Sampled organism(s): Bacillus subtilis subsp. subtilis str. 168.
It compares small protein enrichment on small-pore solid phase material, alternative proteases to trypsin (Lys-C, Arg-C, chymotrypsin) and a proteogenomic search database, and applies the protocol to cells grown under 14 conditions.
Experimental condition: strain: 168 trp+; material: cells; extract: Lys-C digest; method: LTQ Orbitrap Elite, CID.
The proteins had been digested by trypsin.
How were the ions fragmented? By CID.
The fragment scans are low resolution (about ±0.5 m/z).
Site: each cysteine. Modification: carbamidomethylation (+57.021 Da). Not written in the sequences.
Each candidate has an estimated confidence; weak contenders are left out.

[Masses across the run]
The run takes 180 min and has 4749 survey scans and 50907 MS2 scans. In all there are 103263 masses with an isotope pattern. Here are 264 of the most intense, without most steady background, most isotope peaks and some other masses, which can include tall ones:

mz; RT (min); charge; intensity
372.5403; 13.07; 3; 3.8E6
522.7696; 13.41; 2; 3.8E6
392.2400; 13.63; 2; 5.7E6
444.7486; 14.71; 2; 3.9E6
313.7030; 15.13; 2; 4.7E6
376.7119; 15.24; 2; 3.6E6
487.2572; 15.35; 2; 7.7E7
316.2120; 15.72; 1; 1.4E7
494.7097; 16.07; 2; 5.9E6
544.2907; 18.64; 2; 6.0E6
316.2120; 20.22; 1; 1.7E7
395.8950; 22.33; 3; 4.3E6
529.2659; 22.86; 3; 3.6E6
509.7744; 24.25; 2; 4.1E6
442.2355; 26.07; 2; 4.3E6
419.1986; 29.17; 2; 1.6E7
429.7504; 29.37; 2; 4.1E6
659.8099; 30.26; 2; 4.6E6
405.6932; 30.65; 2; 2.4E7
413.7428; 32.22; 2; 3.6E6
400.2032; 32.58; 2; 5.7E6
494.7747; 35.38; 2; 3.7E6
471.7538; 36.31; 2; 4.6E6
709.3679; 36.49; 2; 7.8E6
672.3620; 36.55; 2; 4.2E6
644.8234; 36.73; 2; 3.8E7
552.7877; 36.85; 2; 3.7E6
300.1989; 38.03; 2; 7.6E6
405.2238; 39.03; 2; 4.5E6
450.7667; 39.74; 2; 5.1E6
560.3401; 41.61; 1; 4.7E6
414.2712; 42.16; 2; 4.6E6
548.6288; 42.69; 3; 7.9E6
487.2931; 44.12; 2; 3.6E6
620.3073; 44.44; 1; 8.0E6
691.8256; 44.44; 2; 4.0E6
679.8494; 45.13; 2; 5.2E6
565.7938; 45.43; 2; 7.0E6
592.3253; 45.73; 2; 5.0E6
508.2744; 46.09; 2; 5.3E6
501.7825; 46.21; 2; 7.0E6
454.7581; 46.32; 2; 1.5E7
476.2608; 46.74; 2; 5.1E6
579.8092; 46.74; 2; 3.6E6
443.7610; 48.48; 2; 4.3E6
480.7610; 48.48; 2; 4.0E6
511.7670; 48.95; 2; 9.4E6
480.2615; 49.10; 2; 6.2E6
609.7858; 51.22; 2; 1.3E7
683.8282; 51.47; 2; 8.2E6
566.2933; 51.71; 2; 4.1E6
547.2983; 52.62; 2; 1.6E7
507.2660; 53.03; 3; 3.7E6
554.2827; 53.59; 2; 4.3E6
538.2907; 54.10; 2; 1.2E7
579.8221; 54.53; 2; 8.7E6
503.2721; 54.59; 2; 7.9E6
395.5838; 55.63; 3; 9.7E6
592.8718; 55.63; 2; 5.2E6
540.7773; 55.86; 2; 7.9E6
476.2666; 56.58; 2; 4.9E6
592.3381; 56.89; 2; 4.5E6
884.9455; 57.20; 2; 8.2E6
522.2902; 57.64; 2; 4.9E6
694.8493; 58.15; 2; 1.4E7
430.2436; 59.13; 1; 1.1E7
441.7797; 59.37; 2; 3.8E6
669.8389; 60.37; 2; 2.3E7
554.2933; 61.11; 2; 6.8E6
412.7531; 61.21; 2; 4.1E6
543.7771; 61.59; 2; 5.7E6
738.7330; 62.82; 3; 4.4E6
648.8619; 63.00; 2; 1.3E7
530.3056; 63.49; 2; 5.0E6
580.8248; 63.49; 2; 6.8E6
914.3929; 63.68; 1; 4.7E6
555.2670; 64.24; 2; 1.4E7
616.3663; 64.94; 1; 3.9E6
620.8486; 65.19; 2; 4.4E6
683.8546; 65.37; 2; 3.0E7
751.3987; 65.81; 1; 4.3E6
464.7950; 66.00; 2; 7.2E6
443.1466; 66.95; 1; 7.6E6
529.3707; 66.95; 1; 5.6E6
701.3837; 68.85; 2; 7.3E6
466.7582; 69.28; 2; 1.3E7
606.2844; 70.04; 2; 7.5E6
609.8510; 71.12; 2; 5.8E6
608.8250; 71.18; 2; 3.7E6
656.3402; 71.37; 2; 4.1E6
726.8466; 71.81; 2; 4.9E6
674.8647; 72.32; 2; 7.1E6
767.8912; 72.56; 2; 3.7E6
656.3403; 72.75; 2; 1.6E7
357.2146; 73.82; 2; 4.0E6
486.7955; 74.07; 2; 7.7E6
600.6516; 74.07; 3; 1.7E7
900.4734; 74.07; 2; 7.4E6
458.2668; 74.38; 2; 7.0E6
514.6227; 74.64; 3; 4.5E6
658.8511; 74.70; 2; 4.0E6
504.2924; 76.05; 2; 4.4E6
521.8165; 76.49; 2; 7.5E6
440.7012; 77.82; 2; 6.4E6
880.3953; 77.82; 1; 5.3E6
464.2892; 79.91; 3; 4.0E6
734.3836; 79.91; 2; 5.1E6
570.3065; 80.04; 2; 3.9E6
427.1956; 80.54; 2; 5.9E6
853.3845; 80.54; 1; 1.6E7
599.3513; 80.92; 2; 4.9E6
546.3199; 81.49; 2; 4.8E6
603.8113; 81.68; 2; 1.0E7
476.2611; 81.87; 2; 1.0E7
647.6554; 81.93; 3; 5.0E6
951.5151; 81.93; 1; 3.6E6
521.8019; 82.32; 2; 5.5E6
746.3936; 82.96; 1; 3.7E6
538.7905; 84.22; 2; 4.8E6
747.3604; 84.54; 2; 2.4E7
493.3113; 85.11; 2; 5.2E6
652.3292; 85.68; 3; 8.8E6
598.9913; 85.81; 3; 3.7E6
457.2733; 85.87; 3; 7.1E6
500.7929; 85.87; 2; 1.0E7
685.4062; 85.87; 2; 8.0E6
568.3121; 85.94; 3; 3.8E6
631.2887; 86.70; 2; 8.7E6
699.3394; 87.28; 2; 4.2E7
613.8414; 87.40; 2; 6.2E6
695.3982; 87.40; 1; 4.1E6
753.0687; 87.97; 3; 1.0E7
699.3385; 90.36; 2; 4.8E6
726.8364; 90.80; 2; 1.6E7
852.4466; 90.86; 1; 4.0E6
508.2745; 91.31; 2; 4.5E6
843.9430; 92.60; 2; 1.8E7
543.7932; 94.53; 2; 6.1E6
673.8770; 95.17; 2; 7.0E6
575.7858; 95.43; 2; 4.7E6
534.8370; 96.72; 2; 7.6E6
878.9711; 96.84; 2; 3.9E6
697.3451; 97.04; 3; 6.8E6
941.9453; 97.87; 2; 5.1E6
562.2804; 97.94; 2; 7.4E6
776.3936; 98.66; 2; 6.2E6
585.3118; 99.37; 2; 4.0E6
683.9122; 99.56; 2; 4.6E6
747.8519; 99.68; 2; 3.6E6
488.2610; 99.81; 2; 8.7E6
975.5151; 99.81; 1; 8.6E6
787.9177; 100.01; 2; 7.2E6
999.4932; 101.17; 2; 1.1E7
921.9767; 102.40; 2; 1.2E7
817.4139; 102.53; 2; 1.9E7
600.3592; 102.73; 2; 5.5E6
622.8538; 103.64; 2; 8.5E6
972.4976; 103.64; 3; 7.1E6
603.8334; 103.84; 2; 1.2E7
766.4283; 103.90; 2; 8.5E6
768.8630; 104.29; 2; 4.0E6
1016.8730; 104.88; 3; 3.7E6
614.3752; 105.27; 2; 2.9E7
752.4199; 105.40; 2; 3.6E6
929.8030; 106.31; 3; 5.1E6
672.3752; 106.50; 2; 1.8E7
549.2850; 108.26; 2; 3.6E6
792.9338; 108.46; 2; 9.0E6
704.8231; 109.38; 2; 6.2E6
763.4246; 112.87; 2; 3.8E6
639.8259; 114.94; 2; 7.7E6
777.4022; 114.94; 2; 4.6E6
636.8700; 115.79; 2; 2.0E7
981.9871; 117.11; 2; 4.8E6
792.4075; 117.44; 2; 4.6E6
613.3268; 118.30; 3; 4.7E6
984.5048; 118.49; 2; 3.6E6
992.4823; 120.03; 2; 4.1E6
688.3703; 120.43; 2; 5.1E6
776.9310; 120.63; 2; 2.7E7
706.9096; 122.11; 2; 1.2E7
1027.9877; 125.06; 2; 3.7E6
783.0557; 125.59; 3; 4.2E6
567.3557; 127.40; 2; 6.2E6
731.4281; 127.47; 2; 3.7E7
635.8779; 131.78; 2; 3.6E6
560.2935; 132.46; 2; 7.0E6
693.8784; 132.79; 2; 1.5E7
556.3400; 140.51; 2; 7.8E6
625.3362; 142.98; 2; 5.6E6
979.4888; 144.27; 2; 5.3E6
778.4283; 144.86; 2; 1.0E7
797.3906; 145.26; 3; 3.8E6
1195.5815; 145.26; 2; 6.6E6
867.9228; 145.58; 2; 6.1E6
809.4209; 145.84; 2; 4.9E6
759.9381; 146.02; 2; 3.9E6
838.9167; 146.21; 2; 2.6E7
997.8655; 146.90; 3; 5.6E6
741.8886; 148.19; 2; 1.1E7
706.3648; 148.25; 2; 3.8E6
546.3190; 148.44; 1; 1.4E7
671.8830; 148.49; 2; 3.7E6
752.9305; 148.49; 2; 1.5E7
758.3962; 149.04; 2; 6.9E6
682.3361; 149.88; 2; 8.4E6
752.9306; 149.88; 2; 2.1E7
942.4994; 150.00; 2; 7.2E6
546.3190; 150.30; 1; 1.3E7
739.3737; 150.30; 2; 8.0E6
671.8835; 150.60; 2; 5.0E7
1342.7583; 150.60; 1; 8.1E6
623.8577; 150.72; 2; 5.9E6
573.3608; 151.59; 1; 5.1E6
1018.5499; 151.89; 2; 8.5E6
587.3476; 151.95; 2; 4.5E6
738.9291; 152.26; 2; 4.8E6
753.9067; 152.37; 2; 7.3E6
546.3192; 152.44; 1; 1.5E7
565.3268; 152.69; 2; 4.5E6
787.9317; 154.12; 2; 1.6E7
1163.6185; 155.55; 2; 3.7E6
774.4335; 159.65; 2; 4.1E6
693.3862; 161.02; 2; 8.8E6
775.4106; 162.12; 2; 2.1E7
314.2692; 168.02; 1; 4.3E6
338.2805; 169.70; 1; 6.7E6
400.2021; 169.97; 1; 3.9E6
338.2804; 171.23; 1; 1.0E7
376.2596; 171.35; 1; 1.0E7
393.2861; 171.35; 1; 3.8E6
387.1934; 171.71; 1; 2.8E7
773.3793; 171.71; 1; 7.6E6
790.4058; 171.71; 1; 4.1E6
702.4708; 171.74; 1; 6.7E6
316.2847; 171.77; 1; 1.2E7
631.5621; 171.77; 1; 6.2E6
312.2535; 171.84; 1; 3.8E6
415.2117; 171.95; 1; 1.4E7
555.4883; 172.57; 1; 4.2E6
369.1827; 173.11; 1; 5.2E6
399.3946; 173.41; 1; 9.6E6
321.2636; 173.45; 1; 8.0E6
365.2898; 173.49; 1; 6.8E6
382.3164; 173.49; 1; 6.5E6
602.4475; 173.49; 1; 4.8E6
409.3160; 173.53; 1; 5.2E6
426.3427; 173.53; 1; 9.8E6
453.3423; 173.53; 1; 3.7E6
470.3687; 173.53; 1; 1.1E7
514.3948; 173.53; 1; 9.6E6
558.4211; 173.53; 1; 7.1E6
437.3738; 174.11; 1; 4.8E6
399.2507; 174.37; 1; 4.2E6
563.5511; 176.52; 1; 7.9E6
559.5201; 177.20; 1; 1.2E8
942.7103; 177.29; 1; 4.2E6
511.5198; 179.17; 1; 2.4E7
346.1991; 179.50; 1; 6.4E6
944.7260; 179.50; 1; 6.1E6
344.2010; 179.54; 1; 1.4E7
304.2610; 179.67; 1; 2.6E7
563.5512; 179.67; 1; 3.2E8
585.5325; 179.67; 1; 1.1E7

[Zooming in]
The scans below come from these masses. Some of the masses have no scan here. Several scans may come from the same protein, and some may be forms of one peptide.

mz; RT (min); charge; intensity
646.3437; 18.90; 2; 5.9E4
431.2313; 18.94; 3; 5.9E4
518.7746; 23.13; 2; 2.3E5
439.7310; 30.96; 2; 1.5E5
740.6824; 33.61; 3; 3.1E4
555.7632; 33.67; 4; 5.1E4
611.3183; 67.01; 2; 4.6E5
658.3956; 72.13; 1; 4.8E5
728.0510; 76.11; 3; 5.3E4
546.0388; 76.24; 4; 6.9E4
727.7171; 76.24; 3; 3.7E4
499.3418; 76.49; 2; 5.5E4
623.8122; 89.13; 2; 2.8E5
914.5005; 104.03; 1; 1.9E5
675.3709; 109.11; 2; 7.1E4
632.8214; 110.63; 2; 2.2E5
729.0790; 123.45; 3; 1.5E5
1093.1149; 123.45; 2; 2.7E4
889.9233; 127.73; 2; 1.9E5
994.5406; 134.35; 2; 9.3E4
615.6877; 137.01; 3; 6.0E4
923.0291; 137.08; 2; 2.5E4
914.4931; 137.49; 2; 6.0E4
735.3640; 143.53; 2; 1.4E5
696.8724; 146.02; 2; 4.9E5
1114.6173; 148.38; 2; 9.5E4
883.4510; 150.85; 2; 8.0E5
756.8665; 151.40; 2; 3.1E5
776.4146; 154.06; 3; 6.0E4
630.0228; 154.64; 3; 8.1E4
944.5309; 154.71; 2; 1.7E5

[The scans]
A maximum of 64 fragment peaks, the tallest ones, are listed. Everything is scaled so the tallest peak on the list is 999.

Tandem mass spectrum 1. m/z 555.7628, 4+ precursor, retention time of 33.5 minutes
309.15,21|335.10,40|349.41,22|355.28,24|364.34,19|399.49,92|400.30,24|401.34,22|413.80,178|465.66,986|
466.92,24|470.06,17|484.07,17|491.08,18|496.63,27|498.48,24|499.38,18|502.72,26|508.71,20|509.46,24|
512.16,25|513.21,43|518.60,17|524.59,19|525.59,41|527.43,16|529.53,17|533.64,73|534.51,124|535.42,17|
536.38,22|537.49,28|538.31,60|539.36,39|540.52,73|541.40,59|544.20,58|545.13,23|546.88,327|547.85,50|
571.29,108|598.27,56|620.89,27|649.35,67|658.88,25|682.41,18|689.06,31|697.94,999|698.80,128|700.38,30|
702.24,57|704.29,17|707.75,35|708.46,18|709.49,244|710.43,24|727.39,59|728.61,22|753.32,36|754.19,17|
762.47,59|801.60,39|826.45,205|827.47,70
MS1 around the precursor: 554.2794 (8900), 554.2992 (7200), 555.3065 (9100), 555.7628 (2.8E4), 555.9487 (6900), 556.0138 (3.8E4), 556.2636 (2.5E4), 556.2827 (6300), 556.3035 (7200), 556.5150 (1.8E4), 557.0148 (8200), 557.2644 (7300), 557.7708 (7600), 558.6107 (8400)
Fragment annotation:
mz,ion
571.29,y9++
697.94,y12++ +PGV
465.66,y12+++
598.27,b6
826.45,b8 +VE
413.80,b8++
827.47,b8 iso1
Rank 1: VGDRVAVEPGVTCGRCEACK (very strong)

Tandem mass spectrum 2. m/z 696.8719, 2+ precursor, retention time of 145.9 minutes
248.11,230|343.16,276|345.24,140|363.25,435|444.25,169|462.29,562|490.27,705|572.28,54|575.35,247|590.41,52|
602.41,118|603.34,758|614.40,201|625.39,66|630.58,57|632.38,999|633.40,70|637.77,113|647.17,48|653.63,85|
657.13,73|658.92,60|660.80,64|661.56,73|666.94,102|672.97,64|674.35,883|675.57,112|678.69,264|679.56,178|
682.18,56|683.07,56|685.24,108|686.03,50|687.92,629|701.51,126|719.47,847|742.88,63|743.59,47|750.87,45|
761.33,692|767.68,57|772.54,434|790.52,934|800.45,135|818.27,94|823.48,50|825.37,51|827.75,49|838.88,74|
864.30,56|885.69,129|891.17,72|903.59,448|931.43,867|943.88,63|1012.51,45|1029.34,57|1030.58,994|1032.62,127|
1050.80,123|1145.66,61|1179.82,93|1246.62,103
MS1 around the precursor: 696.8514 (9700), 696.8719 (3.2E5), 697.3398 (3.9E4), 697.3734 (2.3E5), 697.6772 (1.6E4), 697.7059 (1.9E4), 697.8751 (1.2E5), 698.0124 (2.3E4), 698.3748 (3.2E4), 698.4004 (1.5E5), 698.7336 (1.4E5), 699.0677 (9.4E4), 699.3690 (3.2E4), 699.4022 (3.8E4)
Fragment annotation:
mz,ion
248.11,y2 +TK
363.25,y3 +D
462.29,y4 +V
575.35,y5 +I
632.38,y6 +G
719.47,y7 +S
790.52,y8 +A
903.59,y9 +L
1050.80,y10 +F
1179.82,y11 +E
590.41,y11++
343.16,b3 +[Carbamyl]-GIE
490.27,b4 +F
603.34,b5 +L
674.35,b6 +A
761.33,b7 +S
931.43,b9 +GI
1030.58,b10 +V
1145.66,b11 +D
1246.62,b12 +T
345.24,y3-H2O
444.25,y4-H2O
614.40,y6-H2O
1032.62,y10-H2O
800.45,b8-H2O
1012.51,b10-H2O
687.92,parent-H2O++
633.40,y6 iso1
Rank 1: [Carbamyl]-GIEFLASGIVDTK (strong)

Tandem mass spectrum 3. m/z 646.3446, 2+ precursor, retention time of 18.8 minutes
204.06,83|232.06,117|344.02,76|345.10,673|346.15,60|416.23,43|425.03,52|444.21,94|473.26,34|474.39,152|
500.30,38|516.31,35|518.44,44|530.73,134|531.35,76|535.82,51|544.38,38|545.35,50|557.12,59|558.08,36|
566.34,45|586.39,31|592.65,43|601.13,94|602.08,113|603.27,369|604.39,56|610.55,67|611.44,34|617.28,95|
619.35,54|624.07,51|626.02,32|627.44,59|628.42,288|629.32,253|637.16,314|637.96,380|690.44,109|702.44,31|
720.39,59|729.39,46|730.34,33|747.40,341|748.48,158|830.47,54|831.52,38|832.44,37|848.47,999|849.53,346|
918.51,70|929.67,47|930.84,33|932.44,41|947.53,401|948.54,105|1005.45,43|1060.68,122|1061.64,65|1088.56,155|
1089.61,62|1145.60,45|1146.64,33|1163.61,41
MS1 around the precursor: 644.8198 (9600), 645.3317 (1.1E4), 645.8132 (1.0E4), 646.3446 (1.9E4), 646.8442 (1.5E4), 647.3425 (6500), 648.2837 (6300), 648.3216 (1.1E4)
Fragment annotation:
mz,ion
516.31,y5
603.27,y6 +S
690.44,y7 +S
747.40,y8 +G
848.47,y9 +T
947.53,y10 +V
474.39,y10++
1060.68,y11 +L
530.73,y11++
566.34,y12++ +A
232.06,b2 +CA
345.10,b3 +L
444.21,b4 +V
545.35,b5 +T
932.44,b9
1088.56,b11 +GV
1145.60,b12 +G
586.39,y6-NH3
729.39,y8-H2O
830.47,y9-H2O
416.23,a4
204.06,a2 or y2
637.16,parent-H2O++
604.39,y6 iso1
748.48,y8 iso1
849.53,y9 iso1
948.54,y10 iso1
1061.64,y11 iso1
1089.61,b11 iso1
1146.64,b12 iso1
Rank 1: CALVTGSSRGVGK (very strong)

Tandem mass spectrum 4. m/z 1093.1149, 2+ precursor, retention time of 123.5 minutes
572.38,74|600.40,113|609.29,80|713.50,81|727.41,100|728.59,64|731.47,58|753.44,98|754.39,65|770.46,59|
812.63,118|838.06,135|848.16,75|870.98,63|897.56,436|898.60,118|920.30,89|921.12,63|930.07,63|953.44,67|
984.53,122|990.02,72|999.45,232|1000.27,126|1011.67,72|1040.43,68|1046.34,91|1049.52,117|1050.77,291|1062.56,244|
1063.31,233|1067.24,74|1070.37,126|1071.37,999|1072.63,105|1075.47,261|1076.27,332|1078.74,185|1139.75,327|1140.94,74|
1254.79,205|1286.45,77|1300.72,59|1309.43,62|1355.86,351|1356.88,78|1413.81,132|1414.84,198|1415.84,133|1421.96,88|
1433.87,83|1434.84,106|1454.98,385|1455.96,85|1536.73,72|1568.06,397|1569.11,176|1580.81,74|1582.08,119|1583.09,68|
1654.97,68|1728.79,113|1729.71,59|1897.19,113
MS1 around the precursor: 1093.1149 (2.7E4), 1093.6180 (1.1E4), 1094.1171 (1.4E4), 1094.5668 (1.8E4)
Fragment annotation:
mz,ion
897.56,y8
1139.75,y10 +LE
1254.79,y11 +D
1355.86,y12 +T
1454.98,y13 +V
1568.06,y14 +I
920.30,y17++ +GTI
731.47,b8
1654.97,b16
1897.19,b18 +LE
600.40,b7-H2O
713.50,b8-H2O
812.63,b9-H2O
984.53,b19++ or y19++
898.60,y8 iso1
1140.94,y10 iso1
1356.88,y12 iso1
1455.96,y13 iso1
1569.11,y14 iso1
Rank 1: AFGAGTIIVTDLEPLRLEAAK (very strong)

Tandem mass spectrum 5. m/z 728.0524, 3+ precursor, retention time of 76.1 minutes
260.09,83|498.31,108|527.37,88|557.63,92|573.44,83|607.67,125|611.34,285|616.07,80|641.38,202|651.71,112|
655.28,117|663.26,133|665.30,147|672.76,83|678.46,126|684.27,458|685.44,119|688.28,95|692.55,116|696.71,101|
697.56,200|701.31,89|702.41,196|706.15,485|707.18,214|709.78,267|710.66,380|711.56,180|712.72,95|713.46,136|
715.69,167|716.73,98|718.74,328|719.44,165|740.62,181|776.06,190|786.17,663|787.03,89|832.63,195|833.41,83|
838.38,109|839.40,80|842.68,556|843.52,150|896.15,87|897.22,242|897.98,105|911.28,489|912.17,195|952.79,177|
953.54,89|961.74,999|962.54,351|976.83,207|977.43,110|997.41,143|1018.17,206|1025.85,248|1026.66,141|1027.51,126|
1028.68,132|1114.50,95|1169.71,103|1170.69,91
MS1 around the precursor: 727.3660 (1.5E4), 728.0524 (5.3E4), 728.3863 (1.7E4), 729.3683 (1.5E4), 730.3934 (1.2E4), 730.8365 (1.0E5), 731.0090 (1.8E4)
Fragment annotation:
mz,ion
702.41,y6
616.07,y10++
672.76,y11++ +I
786.17,y13++ +IN
842.68,y14++ +I
911.28,y15++ +H
997.41,y17++ +AT
665.30,y17+++
1025.85,y18++ +G
684.27,y18+++
498.31,b5
611.34,b6 +I
838.38,b8 +IN
740.62,b13++
776.06,b14++ +A
832.63,b15++ +L
897.22,b16++ +E
1018.17,b18++ +EI
260.09,b3 or y2
961.74,y16++ or b17++
Rank 1: MGATHIINIREQDALEEIK isolated at M+1 (very strong)

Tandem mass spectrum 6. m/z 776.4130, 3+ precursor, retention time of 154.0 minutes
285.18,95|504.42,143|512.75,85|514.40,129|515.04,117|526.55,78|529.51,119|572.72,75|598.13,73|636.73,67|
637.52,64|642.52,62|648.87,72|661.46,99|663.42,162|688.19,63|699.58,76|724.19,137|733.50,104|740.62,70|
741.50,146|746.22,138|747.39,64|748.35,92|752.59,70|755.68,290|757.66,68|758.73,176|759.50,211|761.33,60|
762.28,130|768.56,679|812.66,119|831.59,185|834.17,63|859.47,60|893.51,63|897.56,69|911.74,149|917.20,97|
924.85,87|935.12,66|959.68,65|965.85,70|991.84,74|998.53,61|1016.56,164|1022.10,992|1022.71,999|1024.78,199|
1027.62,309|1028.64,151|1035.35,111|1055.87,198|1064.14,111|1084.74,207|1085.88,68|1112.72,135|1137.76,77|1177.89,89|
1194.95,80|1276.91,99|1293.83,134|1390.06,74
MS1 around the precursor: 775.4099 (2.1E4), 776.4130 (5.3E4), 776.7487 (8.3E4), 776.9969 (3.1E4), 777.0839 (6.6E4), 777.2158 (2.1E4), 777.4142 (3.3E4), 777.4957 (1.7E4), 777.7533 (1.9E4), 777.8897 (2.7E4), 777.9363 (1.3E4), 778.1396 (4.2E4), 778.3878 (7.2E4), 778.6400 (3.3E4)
Fragment annotation:
mz,ion
661.46,y7
831.59,y9 +GL
1027.62,y11 +PV
514.40,y11++
1084.74,y12 +G
1022.10,y22++
285.18,b2 +[Carbamyl]-LQ
1112.72,b11
699.58,b14++ +MGP
834.17,b17++ +VGL
935.12,b19++ +MA
1055.87,b22++ +VAA
768.56,b16-H2O++
1028.64,y11 iso1
1085.88,y12 iso1
Rank 1: [Carbamyl]-LQPGSTIAIMGMGPVGLMAVAAAK (strong)

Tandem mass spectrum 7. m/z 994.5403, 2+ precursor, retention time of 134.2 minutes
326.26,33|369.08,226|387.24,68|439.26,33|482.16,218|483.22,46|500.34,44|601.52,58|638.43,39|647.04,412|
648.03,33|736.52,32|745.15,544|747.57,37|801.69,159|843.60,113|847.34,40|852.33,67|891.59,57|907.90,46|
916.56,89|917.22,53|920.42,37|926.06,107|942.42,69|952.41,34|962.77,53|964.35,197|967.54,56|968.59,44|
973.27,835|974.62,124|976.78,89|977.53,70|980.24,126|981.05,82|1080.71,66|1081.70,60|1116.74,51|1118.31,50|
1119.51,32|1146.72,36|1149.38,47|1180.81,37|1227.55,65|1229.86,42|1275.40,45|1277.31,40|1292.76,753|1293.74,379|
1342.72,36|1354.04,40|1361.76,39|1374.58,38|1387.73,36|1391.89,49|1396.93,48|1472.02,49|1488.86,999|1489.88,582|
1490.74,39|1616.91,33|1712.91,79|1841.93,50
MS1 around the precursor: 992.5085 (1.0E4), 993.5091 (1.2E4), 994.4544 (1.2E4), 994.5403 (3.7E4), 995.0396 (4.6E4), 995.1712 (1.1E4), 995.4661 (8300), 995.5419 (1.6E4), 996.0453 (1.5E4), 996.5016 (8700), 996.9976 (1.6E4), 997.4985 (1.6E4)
Fragment annotation:
mz,ion
601.52,y5
967.54,y8 +NHD
1080.71,y9 +I
1292.76,y11 +PD
647.04,y11++
1391.89,y12 +V
1488.86,y13 +P
745.15,y13++
801.69,y14++ +L
916.56,y16++ +ET
387.24,b3 +[Carbamyl]-IET
500.34,b4 +L
1387.73,b12
1841.93,b16
369.08,b3-H2O
482.16,b4-H2O
483.22,b4-H2O iso1
1293.74,y11 iso1
1489.88,y13 iso1
Rank 1: [Carbamyl]-IETLPVPDINHDEVLIK (moderate)

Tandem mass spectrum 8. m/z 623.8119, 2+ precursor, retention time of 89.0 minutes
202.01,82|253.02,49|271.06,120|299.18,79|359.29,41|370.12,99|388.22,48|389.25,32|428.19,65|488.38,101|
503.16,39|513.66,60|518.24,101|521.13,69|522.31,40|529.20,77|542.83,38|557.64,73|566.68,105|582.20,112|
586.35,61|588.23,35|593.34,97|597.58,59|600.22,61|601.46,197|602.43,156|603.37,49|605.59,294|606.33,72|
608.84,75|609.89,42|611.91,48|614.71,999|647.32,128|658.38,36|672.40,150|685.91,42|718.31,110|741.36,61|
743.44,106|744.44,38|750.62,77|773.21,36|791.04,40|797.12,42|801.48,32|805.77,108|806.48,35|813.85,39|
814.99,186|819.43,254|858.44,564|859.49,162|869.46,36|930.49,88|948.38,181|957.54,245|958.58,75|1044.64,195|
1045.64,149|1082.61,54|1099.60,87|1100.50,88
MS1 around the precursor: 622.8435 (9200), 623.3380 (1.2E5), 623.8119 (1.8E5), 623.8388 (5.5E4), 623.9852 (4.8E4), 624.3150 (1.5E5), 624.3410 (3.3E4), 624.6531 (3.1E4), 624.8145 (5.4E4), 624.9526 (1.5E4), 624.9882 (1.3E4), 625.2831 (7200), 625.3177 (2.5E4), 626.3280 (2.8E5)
Fragment annotation:
mz,ion
389.25,y3 +IEK
518.24,y4 +E
647.32,y5 +E
718.31,y6 +A
819.43,y7 +T
948.38,y8 +E
299.18,b3 +[Carbamyl]-AAL
428.19,b4 +E
529.20,b5 +T
600.22,b6 +A
858.44,b8 +EE
1100.50,b10 +IE
801.48,y7-H2O
930.49,y8-H2O
582.20,b6-H2O
1082.61,b10-H2O
271.06,a3
614.71,parent-H2O++
859.49,b8 iso1
Rank 1: [Carbamyl]-AALETAEEIEK (strong)

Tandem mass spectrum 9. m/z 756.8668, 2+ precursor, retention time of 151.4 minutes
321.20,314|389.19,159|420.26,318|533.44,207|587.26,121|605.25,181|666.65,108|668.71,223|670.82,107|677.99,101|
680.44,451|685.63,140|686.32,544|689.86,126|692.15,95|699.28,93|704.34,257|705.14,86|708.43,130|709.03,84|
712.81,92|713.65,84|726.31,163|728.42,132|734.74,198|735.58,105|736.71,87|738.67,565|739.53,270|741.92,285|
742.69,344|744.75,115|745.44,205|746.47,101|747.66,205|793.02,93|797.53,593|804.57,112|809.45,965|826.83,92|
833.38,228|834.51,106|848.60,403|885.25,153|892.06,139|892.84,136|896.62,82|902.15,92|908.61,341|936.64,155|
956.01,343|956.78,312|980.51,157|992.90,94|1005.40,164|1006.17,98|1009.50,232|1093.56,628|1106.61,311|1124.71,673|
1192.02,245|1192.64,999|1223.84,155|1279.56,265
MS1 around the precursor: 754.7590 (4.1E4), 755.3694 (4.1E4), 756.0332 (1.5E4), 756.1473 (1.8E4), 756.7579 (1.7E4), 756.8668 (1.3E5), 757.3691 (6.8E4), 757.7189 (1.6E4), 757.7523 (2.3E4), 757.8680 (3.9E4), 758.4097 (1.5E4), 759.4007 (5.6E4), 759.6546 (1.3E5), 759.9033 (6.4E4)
Fragment annotation:
mz,ion
321.20,y3 +SSK
420.26,y4 +V
533.44,y5 +L
680.44,y6 +F
809.45,y7 +E
908.61,y8 +V
1009.50,y9 +T
1124.71,y10 +D
677.99,y12++ +MV
389.19,b3 +[Carbamyl]-DMV
605.25,b5 +DT
704.34,b6 +V
833.38,b7 +E
980.51,b8 +F
1093.56,b9 +L
1192.64,b10 +V
1279.56,b11 +S
587.26,b5-H2O
686.32,b6-H2O
834.51,b7 iso1
Rank 1: [Carbamyl]-DMVDTVEFLVSSK (strong)

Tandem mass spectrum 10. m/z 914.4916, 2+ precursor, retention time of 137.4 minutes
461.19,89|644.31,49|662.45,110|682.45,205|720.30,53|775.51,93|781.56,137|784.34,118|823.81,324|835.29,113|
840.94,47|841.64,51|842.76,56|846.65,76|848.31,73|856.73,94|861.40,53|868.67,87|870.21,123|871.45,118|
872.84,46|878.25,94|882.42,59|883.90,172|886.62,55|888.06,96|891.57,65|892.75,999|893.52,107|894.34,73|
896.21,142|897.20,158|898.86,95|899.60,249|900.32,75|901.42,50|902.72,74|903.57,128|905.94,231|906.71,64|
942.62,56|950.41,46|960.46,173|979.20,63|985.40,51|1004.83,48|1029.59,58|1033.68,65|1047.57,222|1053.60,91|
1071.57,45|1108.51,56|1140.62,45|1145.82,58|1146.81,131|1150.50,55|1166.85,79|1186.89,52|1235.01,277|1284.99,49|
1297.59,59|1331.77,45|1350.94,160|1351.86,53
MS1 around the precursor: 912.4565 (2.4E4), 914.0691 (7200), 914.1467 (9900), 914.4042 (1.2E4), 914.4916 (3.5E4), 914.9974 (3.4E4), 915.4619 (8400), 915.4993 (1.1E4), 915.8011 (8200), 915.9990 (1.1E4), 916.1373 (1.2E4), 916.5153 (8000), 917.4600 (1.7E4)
Fragment annotation:
mz,ion
662.45,y6
775.51,y7 +I
846.65,y8 +A
903.57,y9 +G
960.46,y10 +G
1047.57,y11 +S
1146.81,y12 +V
1331.77,y14 +NA
682.45,b6
781.56,b7 +V
868.67,b8 +S
1053.60,b11 +GGA
1166.85,b12 +I
644.31,y6-H2O
886.62,y9-NH3
942.62,y10-H2O
1029.59,y11-H2O
Rank 1: [Carbamyl]-QIIVNAVSGGAIDTDALK (weak)

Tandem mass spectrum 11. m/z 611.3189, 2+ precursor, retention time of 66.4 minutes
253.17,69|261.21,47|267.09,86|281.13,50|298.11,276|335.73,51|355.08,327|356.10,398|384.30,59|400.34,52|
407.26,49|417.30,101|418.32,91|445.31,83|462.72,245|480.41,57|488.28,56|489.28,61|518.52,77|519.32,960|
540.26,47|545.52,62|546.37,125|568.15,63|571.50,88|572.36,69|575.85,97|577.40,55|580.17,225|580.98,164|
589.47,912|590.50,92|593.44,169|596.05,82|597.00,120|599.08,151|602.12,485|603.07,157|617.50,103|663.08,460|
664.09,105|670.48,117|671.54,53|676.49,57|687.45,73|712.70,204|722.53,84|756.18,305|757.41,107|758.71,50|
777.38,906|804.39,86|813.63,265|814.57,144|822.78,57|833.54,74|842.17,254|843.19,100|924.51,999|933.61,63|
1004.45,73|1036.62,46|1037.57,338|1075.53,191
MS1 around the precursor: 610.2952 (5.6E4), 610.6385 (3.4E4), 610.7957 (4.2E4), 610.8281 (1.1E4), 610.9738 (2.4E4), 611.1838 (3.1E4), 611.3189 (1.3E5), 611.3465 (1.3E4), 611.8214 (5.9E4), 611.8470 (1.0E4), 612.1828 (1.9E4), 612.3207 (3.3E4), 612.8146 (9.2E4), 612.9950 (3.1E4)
Fragment annotation:
mz,ion
546.37,y5
617.50,y6 +A
777.38,y7 +C
924.51,y8 +F
462.72,y8++
1037.57,y9 +L
519.32,y9++
575.85,y10++ +L
298.11,b3 +ALL
445.31,b4 +F
676.49,b6 +CA
804.39,b7 +Q
933.61,b8 +E
1004.45,b9 +A
1075.53,b10 +A
400.34,y4-H2O
417.30,a4
577.40,a5
602.12,parent-H2O++
Rank 1: ALLFCAQEAAK (very strong)

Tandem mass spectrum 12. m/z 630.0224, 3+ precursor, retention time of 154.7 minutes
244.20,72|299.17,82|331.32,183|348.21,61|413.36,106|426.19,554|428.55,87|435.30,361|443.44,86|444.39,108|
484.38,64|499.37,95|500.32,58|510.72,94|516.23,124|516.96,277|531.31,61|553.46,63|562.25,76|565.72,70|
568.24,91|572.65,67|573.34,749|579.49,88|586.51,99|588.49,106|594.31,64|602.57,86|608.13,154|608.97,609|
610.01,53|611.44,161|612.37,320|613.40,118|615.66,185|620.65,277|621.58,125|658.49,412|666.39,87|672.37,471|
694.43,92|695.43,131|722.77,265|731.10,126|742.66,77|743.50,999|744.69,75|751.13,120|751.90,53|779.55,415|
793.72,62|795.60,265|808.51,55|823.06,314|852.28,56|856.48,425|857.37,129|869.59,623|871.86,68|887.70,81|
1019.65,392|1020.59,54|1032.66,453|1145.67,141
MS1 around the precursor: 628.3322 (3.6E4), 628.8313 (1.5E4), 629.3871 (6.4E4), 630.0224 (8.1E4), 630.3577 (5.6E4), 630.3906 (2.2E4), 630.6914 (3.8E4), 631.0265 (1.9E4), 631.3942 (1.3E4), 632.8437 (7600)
Fragment annotation:
mz,ion
244.20,y2 +PK
331.32,y3 +S
444.39,y4 +L
573.34,y5 +E
672.37,y6 +V
743.50,y7 +A
856.48,y8 +L
1019.65,y9 +Y
510.72,y9++
588.49,y10++ +R
731.10,y13++ +ALT
795.60,y14++ +E
852.28,y15++ +L
887.70,y16++ +A
299.17,b3 +[Carbamyl]-AAL
499.37,b5 +EA
612.37,b6 +L
869.59,b8 +TR
435.30,b8++
1032.66,b9 +Y
516.96,b9++
1145.67,b10 +L
608.97,b11++ +A
658.49,b12++ +V
779.55,b14++ +EL
823.06,b15++ +S
579.49,y10-H2O++
594.31,b6-H2O
695.43,y12++ or b7-H2O
613.40,b6 iso1
744.69,y7 iso1
857.37,y8 iso1
1020.59,y9 iso1
Rank 1: [Carbamyl]-AALEALTRYLAVELSPK (strong)

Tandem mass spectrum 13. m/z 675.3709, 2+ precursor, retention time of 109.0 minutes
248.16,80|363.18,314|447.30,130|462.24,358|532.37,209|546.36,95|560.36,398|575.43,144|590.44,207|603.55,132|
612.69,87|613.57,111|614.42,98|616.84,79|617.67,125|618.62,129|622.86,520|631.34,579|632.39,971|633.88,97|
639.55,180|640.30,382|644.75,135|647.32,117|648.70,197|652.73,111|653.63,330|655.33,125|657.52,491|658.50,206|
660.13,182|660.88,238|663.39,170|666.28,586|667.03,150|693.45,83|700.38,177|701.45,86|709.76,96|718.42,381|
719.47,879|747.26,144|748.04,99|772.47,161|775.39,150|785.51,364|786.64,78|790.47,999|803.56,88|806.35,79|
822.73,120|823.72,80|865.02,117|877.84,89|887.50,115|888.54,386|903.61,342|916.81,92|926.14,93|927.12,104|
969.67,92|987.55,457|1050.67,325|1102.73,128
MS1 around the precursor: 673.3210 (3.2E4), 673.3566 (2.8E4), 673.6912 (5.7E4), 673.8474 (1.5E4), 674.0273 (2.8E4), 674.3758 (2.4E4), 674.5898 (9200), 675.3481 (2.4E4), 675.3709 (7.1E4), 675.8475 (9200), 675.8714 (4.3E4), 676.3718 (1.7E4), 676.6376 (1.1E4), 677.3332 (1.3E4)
Compared with scan 2, the neutral mass is about 43.00 Da lighter. The peaks in common include that scan's y4, y5, y6, y7, y8, y9, y10 and y11++. Shifted by that mass: scan 2's b4 to 447.30, b5 to 560.36, b6 to 631.34, b7 to 718.42, b9 to 888.54.
Fragment annotation:
mz,ion
248.16,y2 +TK
363.18,y3 +D
462.24,y4 +V
575.43,y5 +I
632.39,y6 +G
719.47,y7 +S
790.47,y8 +A
903.61,y9 +L
1050.67,y10 +F
590.44,y11++ +E
447.30,b4
560.36,b5 +L
631.34,b6 +A
718.42,b7 +S
775.39,b8 +G
888.54,b9 +I
987.55,b10 +V
1102.73,b11 +D
772.47,y8-H2O
700.38,b7-H2O
969.67,b10-H2O
532.37,a5
666.28,parent-H2O++
Rank 1: GIEFLASGIVDTK (very strong)

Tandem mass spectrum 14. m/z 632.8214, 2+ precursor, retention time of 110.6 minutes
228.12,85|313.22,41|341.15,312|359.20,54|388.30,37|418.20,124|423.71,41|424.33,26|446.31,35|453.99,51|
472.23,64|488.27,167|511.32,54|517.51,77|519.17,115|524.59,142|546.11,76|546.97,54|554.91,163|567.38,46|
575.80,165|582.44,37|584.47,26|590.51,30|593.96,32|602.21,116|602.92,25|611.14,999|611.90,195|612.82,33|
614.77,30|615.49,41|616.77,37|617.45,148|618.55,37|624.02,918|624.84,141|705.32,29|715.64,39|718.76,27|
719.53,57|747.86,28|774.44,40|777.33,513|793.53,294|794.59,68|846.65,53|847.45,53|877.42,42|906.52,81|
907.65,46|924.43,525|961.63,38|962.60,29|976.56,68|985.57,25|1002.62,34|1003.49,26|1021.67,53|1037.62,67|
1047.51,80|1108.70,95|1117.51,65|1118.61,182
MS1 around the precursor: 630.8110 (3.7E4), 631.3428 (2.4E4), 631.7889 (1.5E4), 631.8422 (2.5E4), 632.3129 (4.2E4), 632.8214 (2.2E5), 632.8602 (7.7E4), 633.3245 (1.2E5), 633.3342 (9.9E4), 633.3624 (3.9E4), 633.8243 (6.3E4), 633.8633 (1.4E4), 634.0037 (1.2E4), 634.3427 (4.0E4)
Compared with scan 11, the neutral mass is about 43.01 Da heavier. Recurring here: that scan's y6, y7, y8, y9, y9++ and y10++. Shifted by that mass: that scan's b3 to 341.15, b4 to 488.27, b7 to 847.45, b8 to 976.56, b9 to 1047.51.
Fragment annotation:
mz,ion
418.20,y4
617.45,y6 +AQ
777.33,y7 +C
924.43,y8 +F
1037.62,y9 +L
519.17,y9++
575.80,y10++ +L
228.12,b2 +[Carbamyl]-AL
341.15,b3 +L
488.27,b4 +F
847.45,b7 +CAQ
976.56,b8 +E
1047.51,b9 +A
1118.61,b10 +A
313.22,a3
624.02,parent-H2O++
618.55,y6 iso1
Rank 1: [Carbamyl]-ALLFCAQEAAK (strong)

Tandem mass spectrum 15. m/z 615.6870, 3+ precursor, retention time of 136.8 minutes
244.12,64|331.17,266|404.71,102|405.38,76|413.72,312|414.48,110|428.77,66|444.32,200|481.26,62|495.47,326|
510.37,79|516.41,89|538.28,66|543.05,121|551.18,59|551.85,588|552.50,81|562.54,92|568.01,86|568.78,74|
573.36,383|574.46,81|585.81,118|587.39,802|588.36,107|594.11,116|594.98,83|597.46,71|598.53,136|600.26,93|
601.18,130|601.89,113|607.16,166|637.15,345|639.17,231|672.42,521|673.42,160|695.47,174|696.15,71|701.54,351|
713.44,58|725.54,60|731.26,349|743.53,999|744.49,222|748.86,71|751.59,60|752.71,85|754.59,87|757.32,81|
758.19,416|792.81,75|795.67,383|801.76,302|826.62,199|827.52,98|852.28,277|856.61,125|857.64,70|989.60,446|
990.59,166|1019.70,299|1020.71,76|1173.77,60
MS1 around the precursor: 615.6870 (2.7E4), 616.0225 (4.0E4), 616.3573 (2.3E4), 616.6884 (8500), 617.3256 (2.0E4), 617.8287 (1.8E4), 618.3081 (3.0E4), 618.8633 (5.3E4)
Relative to scan 12, this peptide measures about 43.01 Da lighter. Shared peaks include scan 12's y6, y7, y8, y9, y9++, y13++, y14++ and y15++. Shifted by that mass, divided by the ion's charge: scan 12's b8 to 826.62, b8++ to 413.72, b9 to 989.60, b9++ to 495.47, b11++ to 587.39.
Fragment annotation:
mz,ion
244.12,y2 +PK
331.17,y3 +S
444.32,y4 +L
573.36,y5 +E
672.42,y6 +V
743.53,y7 +A
856.61,y8 +L
428.77,y8++
1019.70,y9 +Y
510.37,y9++
639.17,y11++ +TR
695.47,y12++ +L
731.26,y13++ +A
795.67,y14++ +E
852.28,y15++ +L
826.62,b8
413.72,b8++
989.60,b9 +Y
495.47,b9++
551.85,b10++ +L
1173.77,b11 +A
587.39,b11++
637.15,b12++ +V
701.54,b13++ +E
758.19,b14++ +L
801.76,b15++ +S
725.54,y7-H2O
543.05,b10-H2O++
574.46,y5 iso1
673.42,y6 iso1
744.49,y7 iso1
827.52,b8 iso1
857.64,y8 iso1
990.59,b9 iso1
1020.71,y9 iso1
Rank 1: AALEALTRYLAVELSPK (very strong)

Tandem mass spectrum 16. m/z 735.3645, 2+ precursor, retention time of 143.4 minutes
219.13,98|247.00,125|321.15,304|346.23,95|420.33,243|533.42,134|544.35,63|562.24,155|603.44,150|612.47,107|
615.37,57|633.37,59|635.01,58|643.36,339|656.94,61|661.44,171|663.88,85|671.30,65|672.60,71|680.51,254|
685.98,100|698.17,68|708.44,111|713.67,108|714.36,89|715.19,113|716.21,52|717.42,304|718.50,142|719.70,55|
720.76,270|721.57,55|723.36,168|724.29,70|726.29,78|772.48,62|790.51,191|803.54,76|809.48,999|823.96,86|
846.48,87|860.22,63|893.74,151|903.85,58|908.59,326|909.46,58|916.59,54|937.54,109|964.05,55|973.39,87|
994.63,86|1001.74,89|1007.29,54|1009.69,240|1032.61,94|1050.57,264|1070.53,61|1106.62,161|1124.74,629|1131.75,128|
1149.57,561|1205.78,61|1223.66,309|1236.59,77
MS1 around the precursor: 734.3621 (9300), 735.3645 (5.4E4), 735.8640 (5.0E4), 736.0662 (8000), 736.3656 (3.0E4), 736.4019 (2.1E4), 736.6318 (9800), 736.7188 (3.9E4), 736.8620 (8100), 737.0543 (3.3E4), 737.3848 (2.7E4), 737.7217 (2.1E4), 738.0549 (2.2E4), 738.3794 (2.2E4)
Compared with scan 9, the neutral mass is about 43.00 Da lighter. The peaks in common include that scan's y3, y4, y5, y6, y7, y8, y9 and y10. Moved by the same mass: that scan's b3 to 346.23, b5 to 562.24, b6 to 661.44, b7 to 790.51, b8 to 937.54.
Fragment annotation:
mz,ion
321.15,y3 +SSK
420.33,y4 +V
533.42,y5 +L
680.51,y6 +F
809.48,y7 +E
908.59,y8 +V
1009.69,y9 +T
1124.74,y10 +D
1223.66,y11 +V
612.47,y11++
247.00,b2 +DM
346.23,b3 +V
562.24,b5 +DT
661.44,b6 +V
790.51,b7 +E
937.54,b8 +F
1050.57,b9 +L
1149.57,b10 +V
1236.59,b11 +S
1106.62,y10-H2O
1205.78,y11-H2O
544.35,b5-H2O
643.36,b6-H2O
772.48,b7-H2O
1032.61,b9-H2O
1131.75,b10-H2O
219.13,a2
633.37,a6
Rank 1: DMVDTVEFLVSSK (very strong)

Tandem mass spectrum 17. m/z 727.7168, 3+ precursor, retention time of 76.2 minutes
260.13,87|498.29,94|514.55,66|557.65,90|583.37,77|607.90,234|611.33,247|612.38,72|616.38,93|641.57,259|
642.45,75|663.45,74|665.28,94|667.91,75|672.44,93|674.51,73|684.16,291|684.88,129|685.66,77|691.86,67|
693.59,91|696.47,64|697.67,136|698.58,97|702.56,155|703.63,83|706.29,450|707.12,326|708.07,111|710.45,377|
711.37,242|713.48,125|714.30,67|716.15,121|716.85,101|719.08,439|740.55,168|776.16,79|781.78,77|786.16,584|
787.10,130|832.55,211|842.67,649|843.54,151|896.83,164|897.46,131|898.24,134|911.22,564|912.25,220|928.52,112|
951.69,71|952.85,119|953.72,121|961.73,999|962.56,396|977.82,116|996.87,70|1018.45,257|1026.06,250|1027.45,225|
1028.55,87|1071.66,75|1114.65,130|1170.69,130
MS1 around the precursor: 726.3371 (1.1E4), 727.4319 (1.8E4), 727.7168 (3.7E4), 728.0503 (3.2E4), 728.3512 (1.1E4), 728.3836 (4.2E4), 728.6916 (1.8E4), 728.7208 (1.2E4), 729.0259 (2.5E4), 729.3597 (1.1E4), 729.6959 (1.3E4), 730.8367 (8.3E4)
Fragment annotation:
mz,ion
702.56,y6
672.44,y11++
786.16,y13++ +IN
842.67,y14++ +I
911.22,y15++ +H
996.87,y17++ +AT
665.28,y17+++
498.29,b5
611.33,b6 +I
951.69,b9 +INI
740.55,b13++
776.16,b14++ +A
832.55,b15++ +L
896.83,b16++ +E
1018.45,b18++ +EI
928.52,y8-NH3
663.45,y11-H2O++
706.29,b7-H2O
583.37,a6
696.47,a7
260.13,y2 or b3
641.57,y16+++ or b17+++
961.73,y16++ or b17++
612.38,b6 iso1
703.63,y6 iso1
Rank 1: MGATHIINIREQDALEEIK (very strong)

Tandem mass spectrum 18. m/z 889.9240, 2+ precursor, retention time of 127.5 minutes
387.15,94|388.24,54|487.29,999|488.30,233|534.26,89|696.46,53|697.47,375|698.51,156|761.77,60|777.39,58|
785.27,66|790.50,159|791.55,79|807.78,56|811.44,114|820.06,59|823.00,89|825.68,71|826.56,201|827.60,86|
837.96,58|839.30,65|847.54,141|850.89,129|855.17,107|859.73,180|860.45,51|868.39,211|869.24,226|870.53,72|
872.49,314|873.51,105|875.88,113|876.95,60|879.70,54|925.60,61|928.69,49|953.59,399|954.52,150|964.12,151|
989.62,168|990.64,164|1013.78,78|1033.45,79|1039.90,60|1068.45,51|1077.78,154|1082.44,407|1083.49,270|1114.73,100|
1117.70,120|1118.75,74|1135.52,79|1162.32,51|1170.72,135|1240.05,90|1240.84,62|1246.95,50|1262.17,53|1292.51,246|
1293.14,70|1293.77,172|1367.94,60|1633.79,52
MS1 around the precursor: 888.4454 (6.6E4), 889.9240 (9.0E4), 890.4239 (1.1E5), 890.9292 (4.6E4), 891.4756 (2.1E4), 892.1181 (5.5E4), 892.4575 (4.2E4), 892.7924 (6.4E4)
Fragment annotation:
mz,ion
487.29,y4
697.47,y6 +PI
826.56,y7 +E
989.62,y8 +Y
1117.70,y9 +Q
387.15,b3 +[Carbamyl]-DVE
534.26,b4 +F
790.50,b6 +QQ
953.59,b7 +Y
1082.44,b8 +E
1292.51,b10 +PI
925.60,a7
488.30,y4 iso1
698.51,y6 iso1
791.55,b6 iso1
827.60,y7 iso1
954.52,b7 iso1
1083.49,b8 iso1
1118.75,y9 iso1
Rank 1: [Carbamyl]-DVEFQQYEPIPGWK (strong)

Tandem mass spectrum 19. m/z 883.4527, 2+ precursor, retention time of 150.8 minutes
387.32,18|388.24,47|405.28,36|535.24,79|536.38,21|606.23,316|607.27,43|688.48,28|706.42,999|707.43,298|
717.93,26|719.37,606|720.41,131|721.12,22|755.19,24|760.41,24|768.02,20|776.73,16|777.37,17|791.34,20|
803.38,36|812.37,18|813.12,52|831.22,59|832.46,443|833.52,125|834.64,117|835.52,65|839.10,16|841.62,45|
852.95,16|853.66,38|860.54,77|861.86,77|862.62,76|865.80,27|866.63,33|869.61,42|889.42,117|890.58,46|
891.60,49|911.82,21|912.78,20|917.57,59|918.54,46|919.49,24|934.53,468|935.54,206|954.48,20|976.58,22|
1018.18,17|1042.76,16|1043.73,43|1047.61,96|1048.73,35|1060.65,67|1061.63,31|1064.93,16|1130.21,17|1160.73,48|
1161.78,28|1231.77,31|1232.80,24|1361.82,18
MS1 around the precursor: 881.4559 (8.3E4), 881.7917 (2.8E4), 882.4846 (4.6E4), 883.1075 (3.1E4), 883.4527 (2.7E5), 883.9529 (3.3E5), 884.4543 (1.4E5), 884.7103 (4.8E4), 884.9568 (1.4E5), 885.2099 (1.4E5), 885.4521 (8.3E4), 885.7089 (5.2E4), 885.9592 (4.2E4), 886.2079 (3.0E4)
Fragment annotation: none made
Rank 1: none found

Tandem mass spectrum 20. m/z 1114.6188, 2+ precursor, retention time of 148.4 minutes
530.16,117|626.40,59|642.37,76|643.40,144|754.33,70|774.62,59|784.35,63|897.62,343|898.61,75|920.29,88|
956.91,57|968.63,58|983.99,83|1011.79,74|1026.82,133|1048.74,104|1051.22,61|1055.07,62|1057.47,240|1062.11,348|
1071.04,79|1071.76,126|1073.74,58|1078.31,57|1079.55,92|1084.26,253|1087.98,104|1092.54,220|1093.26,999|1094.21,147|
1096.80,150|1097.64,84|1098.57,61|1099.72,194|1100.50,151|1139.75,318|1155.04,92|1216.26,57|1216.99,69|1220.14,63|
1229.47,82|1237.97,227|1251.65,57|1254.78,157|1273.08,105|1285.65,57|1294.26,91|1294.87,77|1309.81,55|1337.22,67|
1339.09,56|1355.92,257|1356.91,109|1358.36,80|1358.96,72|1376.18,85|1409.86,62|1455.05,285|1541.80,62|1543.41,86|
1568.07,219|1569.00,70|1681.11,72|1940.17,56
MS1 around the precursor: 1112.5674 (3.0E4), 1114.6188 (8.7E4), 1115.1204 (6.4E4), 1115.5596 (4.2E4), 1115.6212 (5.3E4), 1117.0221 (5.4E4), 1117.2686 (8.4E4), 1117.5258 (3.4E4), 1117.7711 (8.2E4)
Against scan 4, this peptide measures about 43.01 Da heavier. Shared peaks include scan 4's y8, y10, y11, y12, y13, y14 and y17++. Shifted by that mass: scan 4's b8 to 774.62, b18 to 1940.17.
Fragment annotation:
mz,ion
897.62,y8
1026.82,y9 +E
1139.75,y10 +L
1254.78,y11 +D
1355.92,y12 +T
1455.05,y13 +V
1568.07,y14 +I
920.29,y17++ +GTI
774.62,b8
1541.80,b15
1940.17,b18 +RLE
1237.97,y11-NH3
1048.74,y20-H2O++
643.40,b7-H2O
1071.76,b11-H2O
898.61,y8 iso1
1356.91,y12 iso1
1569.00,y14 iso1
Rank 1: [Carbamyl]-AFGAGTIIVTDLEPLRLEAAK (strong)

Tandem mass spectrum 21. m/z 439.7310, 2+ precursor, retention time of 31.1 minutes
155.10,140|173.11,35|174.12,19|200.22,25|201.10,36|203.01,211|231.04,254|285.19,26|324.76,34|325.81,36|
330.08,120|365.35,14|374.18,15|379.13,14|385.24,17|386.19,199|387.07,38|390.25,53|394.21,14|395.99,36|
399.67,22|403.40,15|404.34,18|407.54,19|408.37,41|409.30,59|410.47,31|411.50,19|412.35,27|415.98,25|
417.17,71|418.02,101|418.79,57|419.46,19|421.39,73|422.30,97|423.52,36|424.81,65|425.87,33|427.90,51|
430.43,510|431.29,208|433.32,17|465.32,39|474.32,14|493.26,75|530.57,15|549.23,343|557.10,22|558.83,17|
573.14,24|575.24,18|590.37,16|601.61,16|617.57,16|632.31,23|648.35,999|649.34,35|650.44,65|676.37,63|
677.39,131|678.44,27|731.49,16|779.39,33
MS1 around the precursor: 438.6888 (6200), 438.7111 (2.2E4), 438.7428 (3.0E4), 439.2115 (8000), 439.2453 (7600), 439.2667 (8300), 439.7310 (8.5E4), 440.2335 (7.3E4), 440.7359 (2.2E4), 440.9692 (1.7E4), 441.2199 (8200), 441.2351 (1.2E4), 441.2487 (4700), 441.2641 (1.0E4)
Fragment annotation:
mz,ion
386.19,y3 +PNR
549.23,y4 +Y
648.35,y5 +V
324.76,y5++
779.39,y6 +M
390.25,y6++
231.04,b2 +VM
330.08,b3 +V
493.26,b4 +Y
203.01,a2
430.43,parent-H2O++
387.07,y3 iso1
649.34,y5 iso1
Rank 1: VMVYPNR (very strong)

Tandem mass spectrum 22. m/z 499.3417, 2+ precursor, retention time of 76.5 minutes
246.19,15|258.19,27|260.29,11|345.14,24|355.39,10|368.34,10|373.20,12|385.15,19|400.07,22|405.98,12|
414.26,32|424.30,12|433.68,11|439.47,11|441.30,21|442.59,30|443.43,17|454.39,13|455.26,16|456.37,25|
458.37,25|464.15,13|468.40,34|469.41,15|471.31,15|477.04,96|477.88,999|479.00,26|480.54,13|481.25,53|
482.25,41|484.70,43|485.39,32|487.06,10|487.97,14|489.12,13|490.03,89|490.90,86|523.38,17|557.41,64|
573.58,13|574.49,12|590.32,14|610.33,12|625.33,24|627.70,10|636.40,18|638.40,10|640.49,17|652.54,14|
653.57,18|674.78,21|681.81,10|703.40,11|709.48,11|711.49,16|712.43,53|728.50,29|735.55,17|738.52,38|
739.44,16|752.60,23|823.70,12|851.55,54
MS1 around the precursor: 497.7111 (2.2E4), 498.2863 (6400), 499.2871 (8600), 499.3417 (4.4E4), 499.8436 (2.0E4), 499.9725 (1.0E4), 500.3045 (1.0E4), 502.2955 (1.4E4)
Fragment annotation:
mz,ion
345.14,y3 +VVK
458.37,y4 +L
557.41,y5 +V
728.50,y6 +K[Carbamyl]
414.26,y7++ +V
752.60,b7
851.55,b8 +V
490.03,parent-H2O++
Rank 1: LGVK[Carbamyl]VLVVK (strong)

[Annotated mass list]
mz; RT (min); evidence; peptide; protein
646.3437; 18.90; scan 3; CALVTGSSRGVGK; fabL
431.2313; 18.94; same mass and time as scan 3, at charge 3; CALVTGSSRGVGK; fabL
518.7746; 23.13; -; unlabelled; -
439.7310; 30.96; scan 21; VMVYPNR; gutB
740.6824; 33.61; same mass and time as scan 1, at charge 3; VGDRVAVEPGVTCGRCEACK; gutB
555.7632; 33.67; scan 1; VGDRVAVEPGVTCGRCEACK; gutB
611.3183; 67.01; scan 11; ALLFCAQEAAK; fabL
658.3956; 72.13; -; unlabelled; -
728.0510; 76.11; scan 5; MGATHIINIREQDALEEIK isolated at M+1; gutB
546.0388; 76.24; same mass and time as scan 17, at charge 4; MGATHIINIREQDALEEIK; gutB
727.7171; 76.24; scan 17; MGATHIINIREQDALEEIK; gutB
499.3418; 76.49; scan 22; LGVK[Carbamyl]VLVVK; fabL
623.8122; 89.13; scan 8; [Carbamyl]-AALETAEEIEK; fabL
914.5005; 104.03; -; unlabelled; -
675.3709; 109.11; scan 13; GIEFLASGIVDTK; gutB
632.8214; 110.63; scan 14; [Carbamyl]-ALLFCAQEAAK; fabL
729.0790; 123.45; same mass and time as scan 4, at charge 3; AFGAGTIIVTDLEPLRLEAAK; gutB
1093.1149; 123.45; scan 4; AFGAGTIIVTDLEPLRLEAAK; gutB
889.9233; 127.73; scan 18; [Carbamyl]-DVEFQQYEPIPGWK; cutI
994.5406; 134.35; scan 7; [Carbamyl]-IETLPVPDINHDEVLIK (uncertain); gutB, if the peptide is right
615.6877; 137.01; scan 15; AALEALTRYLAVELSPK; fabL
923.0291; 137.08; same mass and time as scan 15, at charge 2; AALEALTRYLAVELSPK; fabL
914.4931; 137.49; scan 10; [Carbamyl]-QIIVNAVSGGAIDTDALK (only a guess); fabL, if the peptide is right
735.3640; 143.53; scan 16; DMVDTVEFLVSSK; fabL
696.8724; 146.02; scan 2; [Carbamyl]-GIEFLASGIVDTK; gutB
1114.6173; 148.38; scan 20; [Carbamyl]-AFGAGTIIVTDLEPLRLEAAK; gutB
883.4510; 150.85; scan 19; unlabelled; -
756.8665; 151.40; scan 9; [Carbamyl]-DMVDTVEFLVSSK; fabL
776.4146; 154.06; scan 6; [Carbamyl]-LQPGSTIAIMGMGPVGLMAVAAAK; gutB
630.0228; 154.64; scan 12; [Carbamyl]-AALEALTRYLAVELSPK; fabL
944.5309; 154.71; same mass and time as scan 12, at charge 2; [Carbamyl]-AALEALTRYLAVELSPK; fabL

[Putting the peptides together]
- Scans 1, 2, 4, 5, 6, 13, 17, 20 and 21: 6 peptides of Sorbitol dehydrogenase (gutB, Q06004). These scans cover residues 88-107, 170-214, 216-234, 306-318 and 347-353 of its 353 residues. Scan 7 may belong here too.
- Scans 3, 8, 9, 11, 12, 14, 15, 16 and 22: 6 peptides of Enoyl-[acyl-carrier-protein] reductase [NADPH] FabL (fabL, P71079). These scans cover residues 6-18, 41-60, 116-126, 159-175 and 219-231 of its 250 residues. Scan 10 may belong here too.